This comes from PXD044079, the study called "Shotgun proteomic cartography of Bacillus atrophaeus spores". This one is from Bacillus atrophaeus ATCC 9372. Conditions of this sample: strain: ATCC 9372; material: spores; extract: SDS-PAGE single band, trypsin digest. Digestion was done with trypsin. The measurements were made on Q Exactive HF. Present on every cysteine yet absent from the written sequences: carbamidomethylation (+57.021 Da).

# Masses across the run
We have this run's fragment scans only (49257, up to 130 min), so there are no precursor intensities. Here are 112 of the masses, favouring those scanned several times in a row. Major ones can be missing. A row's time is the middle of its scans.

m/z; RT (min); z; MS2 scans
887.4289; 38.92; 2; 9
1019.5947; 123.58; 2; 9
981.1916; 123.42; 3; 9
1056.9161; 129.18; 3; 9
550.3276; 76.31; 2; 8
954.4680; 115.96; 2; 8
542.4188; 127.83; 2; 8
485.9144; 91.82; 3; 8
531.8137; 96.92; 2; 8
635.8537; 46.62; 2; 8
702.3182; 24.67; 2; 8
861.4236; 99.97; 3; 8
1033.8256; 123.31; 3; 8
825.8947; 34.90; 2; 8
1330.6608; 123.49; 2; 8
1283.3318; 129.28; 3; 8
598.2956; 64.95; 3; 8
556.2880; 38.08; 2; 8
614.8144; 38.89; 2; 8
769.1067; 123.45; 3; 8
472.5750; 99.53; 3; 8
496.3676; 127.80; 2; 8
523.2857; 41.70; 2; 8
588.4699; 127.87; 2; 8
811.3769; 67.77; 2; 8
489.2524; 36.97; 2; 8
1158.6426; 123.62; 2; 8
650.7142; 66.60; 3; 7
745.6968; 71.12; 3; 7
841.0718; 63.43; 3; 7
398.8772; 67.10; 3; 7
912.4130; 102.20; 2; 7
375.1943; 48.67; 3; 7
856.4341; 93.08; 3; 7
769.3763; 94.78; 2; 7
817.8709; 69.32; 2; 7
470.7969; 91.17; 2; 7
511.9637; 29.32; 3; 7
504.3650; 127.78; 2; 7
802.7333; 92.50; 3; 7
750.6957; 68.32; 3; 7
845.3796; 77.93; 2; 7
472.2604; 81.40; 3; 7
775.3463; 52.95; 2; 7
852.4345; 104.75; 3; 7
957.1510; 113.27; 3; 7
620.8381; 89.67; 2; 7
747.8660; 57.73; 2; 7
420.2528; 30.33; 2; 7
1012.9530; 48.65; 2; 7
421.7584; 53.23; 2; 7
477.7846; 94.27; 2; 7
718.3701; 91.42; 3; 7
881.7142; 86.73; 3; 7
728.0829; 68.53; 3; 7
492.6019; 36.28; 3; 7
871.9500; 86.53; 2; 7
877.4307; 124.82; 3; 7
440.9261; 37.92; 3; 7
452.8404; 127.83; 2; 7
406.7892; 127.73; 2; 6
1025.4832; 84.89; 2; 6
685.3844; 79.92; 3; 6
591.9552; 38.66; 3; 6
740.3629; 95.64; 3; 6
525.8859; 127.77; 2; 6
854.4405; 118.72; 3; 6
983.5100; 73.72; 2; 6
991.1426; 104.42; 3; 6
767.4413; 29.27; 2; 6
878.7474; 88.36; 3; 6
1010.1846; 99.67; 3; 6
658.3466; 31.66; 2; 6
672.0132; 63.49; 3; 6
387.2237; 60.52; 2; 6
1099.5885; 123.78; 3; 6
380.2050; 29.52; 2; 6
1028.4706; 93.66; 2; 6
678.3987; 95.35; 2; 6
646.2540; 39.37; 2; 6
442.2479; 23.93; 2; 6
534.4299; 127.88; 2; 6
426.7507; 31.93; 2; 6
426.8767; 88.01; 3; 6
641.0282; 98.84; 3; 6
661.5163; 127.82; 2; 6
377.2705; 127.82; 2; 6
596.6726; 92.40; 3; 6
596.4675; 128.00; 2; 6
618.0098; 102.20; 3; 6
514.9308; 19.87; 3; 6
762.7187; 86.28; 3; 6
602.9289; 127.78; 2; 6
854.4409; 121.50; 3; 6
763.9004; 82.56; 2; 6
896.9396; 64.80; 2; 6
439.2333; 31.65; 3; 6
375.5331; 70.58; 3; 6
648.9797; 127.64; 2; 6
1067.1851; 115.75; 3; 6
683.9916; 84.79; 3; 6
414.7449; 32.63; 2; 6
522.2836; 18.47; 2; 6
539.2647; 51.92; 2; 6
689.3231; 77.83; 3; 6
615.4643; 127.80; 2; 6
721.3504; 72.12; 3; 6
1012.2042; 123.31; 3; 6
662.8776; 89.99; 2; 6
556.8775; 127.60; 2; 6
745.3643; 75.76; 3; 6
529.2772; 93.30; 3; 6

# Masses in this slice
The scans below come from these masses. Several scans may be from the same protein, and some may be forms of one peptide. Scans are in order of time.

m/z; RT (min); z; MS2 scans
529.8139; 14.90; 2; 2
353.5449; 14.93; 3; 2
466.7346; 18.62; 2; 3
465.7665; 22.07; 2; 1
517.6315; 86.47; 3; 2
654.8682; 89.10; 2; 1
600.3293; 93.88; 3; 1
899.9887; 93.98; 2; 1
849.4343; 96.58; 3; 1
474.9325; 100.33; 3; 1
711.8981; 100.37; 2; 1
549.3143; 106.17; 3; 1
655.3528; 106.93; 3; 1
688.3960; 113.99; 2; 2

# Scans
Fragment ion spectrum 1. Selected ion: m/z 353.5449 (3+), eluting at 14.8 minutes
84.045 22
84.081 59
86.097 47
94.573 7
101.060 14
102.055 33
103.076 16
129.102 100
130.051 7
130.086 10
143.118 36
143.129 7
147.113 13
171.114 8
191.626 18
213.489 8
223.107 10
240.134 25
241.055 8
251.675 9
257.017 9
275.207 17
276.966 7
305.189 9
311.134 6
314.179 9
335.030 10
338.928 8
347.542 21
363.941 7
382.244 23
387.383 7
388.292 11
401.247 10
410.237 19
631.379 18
Fragment annotation:
  84.045 imm(E-H2O)
  84.081 imm(K-NH3)
  86.097 imm(L/I)
  102.055 a_1
  129.102 y_1-H2O
  130.086 y_1-NH3
  147.113 y_1
  240.134 b_2-H2O
  251.675 y_4(2+)
  275.207 y_2
  347.542 prec-H2O(3+)
  388.292 y_3
  401.247 y_7(2+)
  410.237 b_4-H2O
  631.379 y_5
Peptide: EKGIENLKK
Estimated confidence: almost certain, 99%
Protein: ATP-dependent 6-phosphofructokinase (pfkA, A0ABM5LZW5)

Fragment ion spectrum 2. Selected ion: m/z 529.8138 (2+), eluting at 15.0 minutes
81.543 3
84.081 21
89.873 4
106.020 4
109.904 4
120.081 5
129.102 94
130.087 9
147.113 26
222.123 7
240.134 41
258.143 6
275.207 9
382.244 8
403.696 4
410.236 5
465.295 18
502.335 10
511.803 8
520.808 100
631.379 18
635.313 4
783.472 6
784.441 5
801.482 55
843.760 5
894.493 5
Same neutral mass as scan 1, in a different charge state and at about the same time. Recurring here: that scan's y_1, y_2 and y_5.
Fragment annotation:
  84.081 imm(K-NH3)
  129.102 y_1-H2O
  130.087 y_1-NH3
  147.113 y_1
  240.134 b_2-H2O
  258.143 b_2
  275.207 y_2
  410.236 b_4-H2O
  465.295 y_8(2+)
  502.335 y_4
  520.808 prec-H2O(2+)
  631.379 y_5
  783.472 y_7-H2O
  801.482 y_7
Peptide: EKGIENLKK
Estimated confidence: almost certain, 99%
Protein: ATP-dependent 6-phosphofructokinase (pfkA, A0ABM5LZW5)

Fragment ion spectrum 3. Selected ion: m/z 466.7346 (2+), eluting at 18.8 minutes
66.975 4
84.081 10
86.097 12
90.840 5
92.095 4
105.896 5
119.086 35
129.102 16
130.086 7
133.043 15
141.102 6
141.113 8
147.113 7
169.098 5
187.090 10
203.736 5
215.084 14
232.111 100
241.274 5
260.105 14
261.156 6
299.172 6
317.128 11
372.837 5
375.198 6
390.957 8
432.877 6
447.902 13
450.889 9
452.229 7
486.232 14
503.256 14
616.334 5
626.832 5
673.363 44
Fragment annotation:
  84.081 imm(K-NH3)
  86.097 imm(L/I)
  129.102 y_1-H2O
  130.086 y_1-NH3
  133.043 a_1
  147.113 y_1
  232.111 a_2
  260.105 b_2
  261.156 y_2
  299.172 int. GIQ
  317.128 b_3
  375.198 y_3
  486.232 y_4-NH3
  503.256 y_4
  616.334 y_5
  673.363 y_6
Peptide: CVGIQNNK
Estimated confidence: almost certain, 99%
Protein: ATP-dependent 6-phosphofructokinase (pfkA, A0ABM5LZW5)

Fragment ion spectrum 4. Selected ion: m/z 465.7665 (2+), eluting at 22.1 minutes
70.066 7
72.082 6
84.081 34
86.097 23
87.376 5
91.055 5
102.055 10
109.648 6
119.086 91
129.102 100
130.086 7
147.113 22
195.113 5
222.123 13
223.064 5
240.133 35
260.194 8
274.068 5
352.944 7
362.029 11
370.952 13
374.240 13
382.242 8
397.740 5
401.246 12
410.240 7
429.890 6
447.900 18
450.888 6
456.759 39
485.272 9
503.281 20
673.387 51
Against scan 1, this peptide measures about 128.09 Da lighter. Recurring here: scan 1's y_1. Shifted by that mass: that scan's y_3 to 260.194 (y_2 here), y_5 to 503.281 (y_4 here).
Fragment annotation:
  84.081 imm(K-NH3)
  86.097 imm(L/I)
  102.055 a_1
  129.102 y_1-H2O
  130.086 y_1-NH3
  147.113 y_1
  240.133 b_2-H2O
  260.194 y_2
  374.240 y_3
  401.246 y_7(2+)
  410.240 b_4-H2O
  456.759 prec-H2O(2+)
  485.272 y_4-H2O
  503.281 y_4
  673.387 y_6
Peptide: EKGIENLK
Estimated confidence: almost certain, 99%
Protein: ATP-dependent 6-phosphofructokinase (pfkA, A0ABM5LZW5)

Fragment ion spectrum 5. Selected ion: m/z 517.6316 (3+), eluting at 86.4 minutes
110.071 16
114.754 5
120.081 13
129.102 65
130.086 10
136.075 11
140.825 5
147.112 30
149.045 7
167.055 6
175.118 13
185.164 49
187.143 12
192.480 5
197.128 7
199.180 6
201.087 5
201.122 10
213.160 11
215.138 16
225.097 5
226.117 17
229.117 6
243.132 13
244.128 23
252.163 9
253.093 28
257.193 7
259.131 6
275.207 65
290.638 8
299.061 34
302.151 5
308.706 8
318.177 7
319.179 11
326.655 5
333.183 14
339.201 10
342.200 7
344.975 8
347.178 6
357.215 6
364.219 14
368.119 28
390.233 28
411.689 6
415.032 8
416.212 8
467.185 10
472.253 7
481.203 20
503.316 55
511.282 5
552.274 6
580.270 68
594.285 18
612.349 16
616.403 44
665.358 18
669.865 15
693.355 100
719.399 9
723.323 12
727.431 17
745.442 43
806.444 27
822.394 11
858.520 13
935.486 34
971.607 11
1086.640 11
Fragment annotation:
  110.071 imm(H)
  129.102 y_1-H2O
  130.086 y_1-NH3
  147.112 y_1
  185.164 a_2
  201.122 int. DI-CO
  213.160 b_2
  215.138 int. IE-CO
  225.097 int. DH-CO
  229.117 int. DI
  243.132 int. IE
  244.128 int. DK
  252.163 y_4(2+)
  253.093 int. DH
  275.207 y_2
  290.638 b_5(2+)
  308.706 y_5(2+)
  342.200 int. DII
  347.178 b_6(2+)
  357.215 int. LDK
  364.219 y_6-H2O(2+)
  368.119 int. DHD
  390.233 y_3
  467.185 int. VDHD
  481.203 int. DHDI
  503.316 y_4
  552.274 a_5
  580.270 b_5
  612.349 y_10(2+)
  616.403 y_5
  665.358 a_6
  669.865 y_11(2+)
  693.355 b_6
  719.399 y_12(2+)
  727.431 y_6-H2O
  745.442 y_6
  806.444 b_7
  858.520 y_7
  935.486 b_8
  971.607 y_8
  1086.640 y_9
Peptide: LVDHDIIEILDKK
Estimated confidence: almost certain, 99%
Protein: ATP-dependent 6-phosphofructokinase (pfkA, A0ABM5LZW5)

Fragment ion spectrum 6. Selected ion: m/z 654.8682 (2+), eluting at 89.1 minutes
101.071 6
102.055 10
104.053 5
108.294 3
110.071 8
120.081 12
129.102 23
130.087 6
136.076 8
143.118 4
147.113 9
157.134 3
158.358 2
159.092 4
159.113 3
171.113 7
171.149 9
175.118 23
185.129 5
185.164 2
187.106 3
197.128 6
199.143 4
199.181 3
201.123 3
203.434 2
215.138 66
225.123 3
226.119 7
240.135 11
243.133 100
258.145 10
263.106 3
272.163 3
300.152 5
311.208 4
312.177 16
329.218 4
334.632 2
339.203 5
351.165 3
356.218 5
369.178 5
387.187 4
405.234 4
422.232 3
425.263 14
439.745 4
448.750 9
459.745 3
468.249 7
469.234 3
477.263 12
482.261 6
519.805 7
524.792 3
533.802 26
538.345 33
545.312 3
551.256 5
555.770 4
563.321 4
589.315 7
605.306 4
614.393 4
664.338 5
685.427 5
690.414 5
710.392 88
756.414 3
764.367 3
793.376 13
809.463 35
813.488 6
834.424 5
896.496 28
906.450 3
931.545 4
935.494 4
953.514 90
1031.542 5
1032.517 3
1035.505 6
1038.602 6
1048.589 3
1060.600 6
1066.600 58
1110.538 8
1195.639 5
Fragment annotation:
  102.055 imm(E)
  110.071 imm(H)
  143.118 int. LG-CO
  159.113 int. SV-CO
  171.113 int. LG
  175.118 y_1
  187.106 int. SV
  215.138 a_2
  225.123 b_2-H2O
  240.135 int. LGS-H2O
  243.133 b_2
  258.145 int. LGS
  300.152 int. ELG
  312.177 y_2
  356.218 b_3
  387.187 int. ELGS
  405.234 y_7(2+)
  425.263 y_3
  439.745 y_8-H2O(2+)
  448.750 y_8(2+)
  477.263 y_9(2+)
  482.261 b_5-H2O
  533.802 y_10(2+)
  538.345 y_4
  589.315 y_11-H2O(2+)
  710.392 y_6
  809.463 y_7
  896.496 y_8
  953.514 y_9
  1048.589 y_10-H2O
  1066.600 y_10
  1195.639 y_11
Peptide: LELGSVGDIIHR
Estimated confidence: almost certain, 99%
Protein: ATP-dependent 6-phosphofructokinase (pfkA, A0ABM5LZW5)

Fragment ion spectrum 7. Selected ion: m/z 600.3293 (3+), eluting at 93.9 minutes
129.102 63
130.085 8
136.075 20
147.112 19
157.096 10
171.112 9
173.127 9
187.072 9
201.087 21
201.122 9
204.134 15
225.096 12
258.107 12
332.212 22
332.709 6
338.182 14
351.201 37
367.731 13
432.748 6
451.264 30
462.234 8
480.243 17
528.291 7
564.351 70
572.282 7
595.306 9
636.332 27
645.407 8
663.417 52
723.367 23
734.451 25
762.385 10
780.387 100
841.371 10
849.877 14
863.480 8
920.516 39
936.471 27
Fragment annotation:
  129.102 y_1-H2O
  130.085 y_1-NH3
  147.112 y_1
  157.096 int. GV
  171.112 int. VA
  173.127 int. SI-CO
  187.072 int. EG
  201.087 int. AE
  201.122 int. SI
  204.134 y_2
  225.096 b_2
  258.107 int. AEG
  332.212 b_6(2+)
  338.182 b_3
  351.201 y_3
  367.731 b_7(2+)
  451.264 b_4
  462.234 y_4-H2O
  480.243 y_4
  564.351 b_5
  636.332 y_6
  645.407 b_6-H2O
  663.417 b_6
  723.367 y_7
  734.451 b_7
  762.385 y_8-H2O
  780.387 y_8
  920.516 b_9
  936.471 y_10
Peptide: HSIIIVAEGVGSGVEFGK
Estimated confidence: almost certain, 99%
Protein: ATP-dependent 6-phosphofructokinase (pfkA, A0ABM5LZW5)

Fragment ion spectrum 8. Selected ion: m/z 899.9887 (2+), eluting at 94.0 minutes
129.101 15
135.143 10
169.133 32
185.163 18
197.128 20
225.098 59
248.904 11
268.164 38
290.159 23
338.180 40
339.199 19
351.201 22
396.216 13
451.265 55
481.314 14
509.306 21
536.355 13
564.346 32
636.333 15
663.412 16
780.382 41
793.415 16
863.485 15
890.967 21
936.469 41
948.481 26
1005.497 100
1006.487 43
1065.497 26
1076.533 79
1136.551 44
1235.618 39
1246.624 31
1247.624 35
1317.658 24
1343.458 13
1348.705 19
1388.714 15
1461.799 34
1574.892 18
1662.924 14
Same neutral mass as scan 7, in a different charge state and at about the same time. Recurring here: that scan's b_3, b_4, b_5, b_6, y_3, y_6, y_8 and y_10.
Fragment annotation:
  129.101 y_1-H2O
  225.098 b_2
  338.180 b_3
  351.201 y_3
  451.265 b_4
  536.355 a_5
  564.346 b_5
  636.333 y_6
  663.412 b_6
  780.382 y_8
  863.485 b_8
  890.967 prec-H2O(2+)
  936.469 y_10
  1136.551 y_12
  1235.618 y_13
  1348.705 y_14
  1461.799 y_15
Peptide: HSIIIVAEGVGSGVEFGK
Estimated confidence: almost certain, 99%
Protein: ATP-dependent 6-phosphofructokinase (pfkA, A0ABM5LZW5)

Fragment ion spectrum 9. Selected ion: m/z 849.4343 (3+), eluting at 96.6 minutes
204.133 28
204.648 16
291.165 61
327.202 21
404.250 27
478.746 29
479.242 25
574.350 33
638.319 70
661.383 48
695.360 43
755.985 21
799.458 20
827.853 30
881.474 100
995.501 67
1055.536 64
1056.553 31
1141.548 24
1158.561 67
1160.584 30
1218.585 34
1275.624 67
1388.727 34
Fragment annotation:
  204.133 y_2
  291.165 y_3
  404.250 y_4
  478.746 b_8(2+)
  574.350 y_6
  638.319 b_11(2+)
  661.383 y_7
  881.474 y_9
  995.501 y_10
  1055.536 b_9
  1141.548 y_11-NH3
  1158.561 y_11
  1218.585 b_10
  1275.624 b_11
  1388.727 b_12
Peptide: KAIYHDVEVYGIYNGYSGLISGK
Estimated confidence: almost certain, 99%
Protein: ATP-dependent 6-phosphofructokinase (pfkA, A0ABM5LZW5)

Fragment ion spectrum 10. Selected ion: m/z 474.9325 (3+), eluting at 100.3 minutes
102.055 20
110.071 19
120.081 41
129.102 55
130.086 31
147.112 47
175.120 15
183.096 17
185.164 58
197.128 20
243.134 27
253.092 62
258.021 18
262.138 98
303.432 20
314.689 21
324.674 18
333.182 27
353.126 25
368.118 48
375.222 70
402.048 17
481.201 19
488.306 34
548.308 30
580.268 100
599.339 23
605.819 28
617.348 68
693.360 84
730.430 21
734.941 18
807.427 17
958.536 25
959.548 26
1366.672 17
Against scan 5, this peptide measures about 128.10 Da lighter. Recurring here: that scan's b_5, b_6 and y_1. Moved by the same mass: that scan's y_3 to 262.138 (y_2 here), y_4 to 375.222 (y_3 here), y_5 to 488.306 (y_4 here), y_6 to 617.348 (y_5 here), y_7 to 730.430 (y_6 here).
Fragment annotation:
  102.055 imm(E)
  110.071 imm(H)
  129.102 y_1-H2O
  130.086 y_1-NH3
  147.112 y_1
  185.164 a_2
  243.134 int. IE
  253.092 int. DH
  262.138 y_2
  368.118 int. DHD
  375.222 y_3
  481.201 int. DHDI
  488.306 y_4
  548.308 y_9(2+)
  580.268 b_5
  599.339 y_5-H2O
  605.819 y_10(2+)
  617.348 y_5
  693.360 b_6
  730.430 y_6
  958.536 y_8
  959.548 y_8+i
Peptide: LVDHDIIEILDK
Estimated confidence: almost certain, 99%
Protein: ATP-dependent 6-phosphofructokinase (pfkA, A0ABM5LZW5)

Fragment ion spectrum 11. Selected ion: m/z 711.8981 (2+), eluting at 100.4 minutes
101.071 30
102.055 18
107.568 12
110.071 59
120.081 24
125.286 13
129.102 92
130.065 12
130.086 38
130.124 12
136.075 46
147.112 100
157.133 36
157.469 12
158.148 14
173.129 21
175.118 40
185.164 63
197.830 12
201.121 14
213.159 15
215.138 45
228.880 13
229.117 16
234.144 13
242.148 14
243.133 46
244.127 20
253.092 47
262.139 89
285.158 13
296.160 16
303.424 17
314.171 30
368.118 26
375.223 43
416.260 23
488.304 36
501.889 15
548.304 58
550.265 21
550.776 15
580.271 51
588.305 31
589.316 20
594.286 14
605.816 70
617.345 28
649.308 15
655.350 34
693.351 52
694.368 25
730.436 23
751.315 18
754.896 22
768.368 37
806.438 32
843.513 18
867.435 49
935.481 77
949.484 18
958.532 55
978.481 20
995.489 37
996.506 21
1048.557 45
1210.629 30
The same neutral mass as scan 10, at another charge and at about the same time. Recurring here: scan 10's y_2, y_3, y_4, y_5, y_6, y_8, y_9(2+) and y_10(2+).
Fragment annotation:
  102.055 imm(E)
  110.071 imm(H)
  129.102 y_1-H2O
  130.086 y_1-NH3
  147.112 y_1
  185.164 a_2
  201.121 int. DI-CO
  213.159 b_2
  215.138 int. IE-CO
  229.117 int. DI
  243.133 int. IE
  244.127 y_2-H2O
  253.092 int. DH
  262.139 y_2
  368.118 int. DHD
  375.223 y_3
  488.304 y_4
  548.304 y_9(2+)
  580.271 b_5
  605.816 y_10(2+)
  617.345 y_5
  655.350 y_11(2+)
  693.351 b_6
  730.436 y_6
  806.438 b_7
  843.513 y_7
  935.481 b_8
  958.532 y_8
  1048.557 b_9
  1210.629 y_10
Peptide: LVDHDIIEILDK
Estimated confidence: almost certain, 99%
Protein: ATP-dependent 6-phosphofructokinase (pfkA, A0ABM5LZW5)

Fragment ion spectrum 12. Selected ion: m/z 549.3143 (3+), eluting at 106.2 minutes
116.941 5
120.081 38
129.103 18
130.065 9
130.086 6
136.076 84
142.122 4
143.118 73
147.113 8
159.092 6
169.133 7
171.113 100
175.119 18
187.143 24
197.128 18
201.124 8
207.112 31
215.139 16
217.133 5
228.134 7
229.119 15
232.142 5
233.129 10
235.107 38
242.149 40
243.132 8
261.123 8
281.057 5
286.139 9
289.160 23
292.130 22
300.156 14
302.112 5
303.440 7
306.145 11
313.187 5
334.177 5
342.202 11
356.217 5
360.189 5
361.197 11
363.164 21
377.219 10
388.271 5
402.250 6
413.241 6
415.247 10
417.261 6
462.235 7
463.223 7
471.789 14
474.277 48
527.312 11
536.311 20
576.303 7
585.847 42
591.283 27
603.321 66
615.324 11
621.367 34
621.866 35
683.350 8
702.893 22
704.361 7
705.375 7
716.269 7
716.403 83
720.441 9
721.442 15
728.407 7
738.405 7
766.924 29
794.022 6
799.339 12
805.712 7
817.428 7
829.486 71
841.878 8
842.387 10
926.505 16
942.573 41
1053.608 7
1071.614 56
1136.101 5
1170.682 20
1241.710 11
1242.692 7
Fragment annotation:
  136.076 imm(Y)
  143.118 a_2
  171.113 b_2
  175.119 y_1
  201.124 int. VE-CO
  207.112 int. AY-CO
  215.139 int. EL-CO
  229.119 int. VE
  232.142 y_2
  235.107 int. AY
  242.149 b_3
  243.132 int. EL
  289.160 y_3
  292.130 int. GAY
  300.156 int. AVE
  306.145 int. AYA
  334.177 int. YAV
  342.202 int. VEL
  356.217 int. ELL
  363.164 int. GAYA
  413.241 int. AVEL
  415.247 y_8(2+)
  417.261 y_4
  471.789 y_9(2+)
  474.277 y_5
  536.311 y_10(2+)
  585.847 y_11(2+)
  603.321 y_6
  621.367 y_12(2+)
  621.866 y_12(2+)+i
  702.893 y_13(2+)
  704.361 b_7
  716.403 y_7
  766.924 y_15(2+)
  829.486 y_8
  942.573 y_9
  1053.608 y_10-H2O
  1071.614 y_10
  1170.682 y_11
  1241.710 y_12
Peptide: LGAYAVELLLEGKGGR
Estimated confidence: almost certain, 99%
Protein: ATP-dependent 6-phosphofructokinase (pfkA, A0ABM5LZW5)

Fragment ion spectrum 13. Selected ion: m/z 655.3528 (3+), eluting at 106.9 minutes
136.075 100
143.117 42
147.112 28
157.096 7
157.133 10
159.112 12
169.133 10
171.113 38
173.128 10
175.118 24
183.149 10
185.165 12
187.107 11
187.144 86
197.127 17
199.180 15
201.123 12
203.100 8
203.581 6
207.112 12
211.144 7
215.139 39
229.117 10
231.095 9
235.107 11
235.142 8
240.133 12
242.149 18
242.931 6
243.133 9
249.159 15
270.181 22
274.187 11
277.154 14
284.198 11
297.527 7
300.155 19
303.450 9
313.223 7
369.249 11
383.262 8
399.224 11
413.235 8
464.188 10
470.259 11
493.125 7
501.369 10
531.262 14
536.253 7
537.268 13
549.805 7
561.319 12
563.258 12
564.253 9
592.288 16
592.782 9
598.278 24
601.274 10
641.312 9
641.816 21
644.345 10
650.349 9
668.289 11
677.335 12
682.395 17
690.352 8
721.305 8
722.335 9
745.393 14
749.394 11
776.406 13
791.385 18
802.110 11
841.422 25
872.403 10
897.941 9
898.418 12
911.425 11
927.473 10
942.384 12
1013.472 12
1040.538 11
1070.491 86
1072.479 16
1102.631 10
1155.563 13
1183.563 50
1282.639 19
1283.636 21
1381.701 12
Fragment annotation:
  136.075 imm(Y)
  143.117 a_2
  147.112 y_1
  171.113 b_2
  270.181 int. GLV
  284.198 b_3
  300.155 int. GIE
  369.249 int. GLVV
  399.224 int. EGLV
  413.235 b_4
  470.259 b_5
  592.288 y_12(2+)
  641.816 y_13(2+)
  776.406 y_16(2+)
  841.422 y_8
  1013.472 y_10
  1070.491 y_11
  1183.563 y_12
  1282.639 y_13
  1283.636 y_13+i
  1381.701 y_14
Peptide: LGIEGLVVIGGDGSYMGAKK
Estimated confidence: almost certain, 99%
Protein: ATP-dependent 6-phosphofructokinase (pfkA, A0ABM5LZW5)

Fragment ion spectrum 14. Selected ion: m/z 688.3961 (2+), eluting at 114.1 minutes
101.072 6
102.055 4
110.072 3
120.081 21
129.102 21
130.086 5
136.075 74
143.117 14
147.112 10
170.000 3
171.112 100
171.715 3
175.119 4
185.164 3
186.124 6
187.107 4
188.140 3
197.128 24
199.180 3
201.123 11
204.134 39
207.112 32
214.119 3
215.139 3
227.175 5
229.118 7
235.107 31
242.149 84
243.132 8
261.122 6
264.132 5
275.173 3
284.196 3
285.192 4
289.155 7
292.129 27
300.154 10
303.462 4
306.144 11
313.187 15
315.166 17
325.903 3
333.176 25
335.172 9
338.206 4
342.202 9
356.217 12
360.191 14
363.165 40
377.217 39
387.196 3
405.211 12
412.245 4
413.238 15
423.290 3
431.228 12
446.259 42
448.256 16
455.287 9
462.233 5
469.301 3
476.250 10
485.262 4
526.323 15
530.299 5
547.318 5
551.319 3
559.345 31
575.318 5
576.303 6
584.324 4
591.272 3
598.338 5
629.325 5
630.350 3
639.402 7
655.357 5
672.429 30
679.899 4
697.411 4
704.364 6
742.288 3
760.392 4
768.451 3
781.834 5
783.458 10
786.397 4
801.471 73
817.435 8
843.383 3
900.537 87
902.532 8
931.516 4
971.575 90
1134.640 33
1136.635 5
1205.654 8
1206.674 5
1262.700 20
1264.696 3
Relative to scan 12, this peptide measures about 270.14 Da lighter. The peaks in common include that scan's b_2, b_3 and b_7. Shifted by that mass: scan 12's y_4 to 147.112 (y_1 here), y_5 to 204.134 (y_2 here), y_6 to 333.176 (y_3 here), y_7 to 446.259 (y_4 here), y_8 to 559.345 (y_5 here).
Fragment annotation:
  102.055 imm(E)
  129.102 y_1-H2O
  130.086 y_1-NH3
  136.075 imm(Y)
  143.117 a_2
  147.112 y_1
  171.112 b_2
  186.124 y_2-H2O
  187.107 y_2-NH3
  199.180 int. LL-CO
  201.123 int. VE-CO
  204.134 y_2
  207.112 int. AY-CO
  215.139 int. EL-CO
  227.175 int. LL
  229.118 int. VE
  235.107 int. AY
  242.149 b_3
  243.132 int. EL
  292.129 int. GAY
  300.154 int. AVE
  306.144 int. AYA
  315.166 y_3-H2O
  333.176 y_3
  338.206 int. ELL-H2O
  342.202 int. VEL
  356.217 int. ELL
  363.165 int. GAYA
  377.217 a_4
  405.211 b_4
  413.238 int. AVEL
  446.259 y_4
  448.256 a_5
  455.287 int. VELL
  469.301 int. ELLL
  476.250 b_5
  559.345 y_5
  575.318 b_6
  672.429 y_6
  704.364 b_7
  783.458 y_7-H2O
  801.471 y_7
  817.435 b_8
  900.537 y_8
  971.575 y_9
  1134.640 y_10
  1262.700 y_12
Peptide: LGAYAVELLLEGK
Estimated confidence: almost certain, 99%
Protein: ATP-dependent 6-phosphofructokinase (pfkA, A0ABM5LZW5)

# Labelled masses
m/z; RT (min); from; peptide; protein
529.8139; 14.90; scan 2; EKGIENLKK; pfkA
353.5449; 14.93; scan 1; EKGIENLKK; pfkA
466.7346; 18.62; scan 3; CVGIQNNK; pfkA
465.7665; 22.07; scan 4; EKGIENLK; pfkA
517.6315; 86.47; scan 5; LVDHDIIEILDKK; pfkA
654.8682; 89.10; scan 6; LELGSVGDIIHR; pfkA
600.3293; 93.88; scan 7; HSIIIVAEGVGSGVEFGK; pfkA
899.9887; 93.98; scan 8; HSIIIVAEGVGSGVEFGK; pfkA
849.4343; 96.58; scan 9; KAIYHDVEVYGIYNGYSGLISGK; pfkA
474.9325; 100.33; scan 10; LVDHDIIEILDK; pfkA
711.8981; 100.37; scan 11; LVDHDIIEILDK; pfkA
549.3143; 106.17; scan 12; LGAYAVELLLEGKGGR; pfkA
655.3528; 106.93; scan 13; LGIEGLVVIGGDGSYMGAKK; pfkA
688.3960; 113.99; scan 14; LGAYAVELLLEGK; pfkA

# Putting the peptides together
- Scans 1, 2, 3, 4, 5, 6, 7, 8, 9, 10, 11, 12, 13 and 14: 11 peptides of ATP-dependent 6-phosphofructokinase (pfkA, A0ABM5LZW5). These scans cover residues 26-48, 52-63, 83-111, 215-232 and 267-303 of its 319 residues.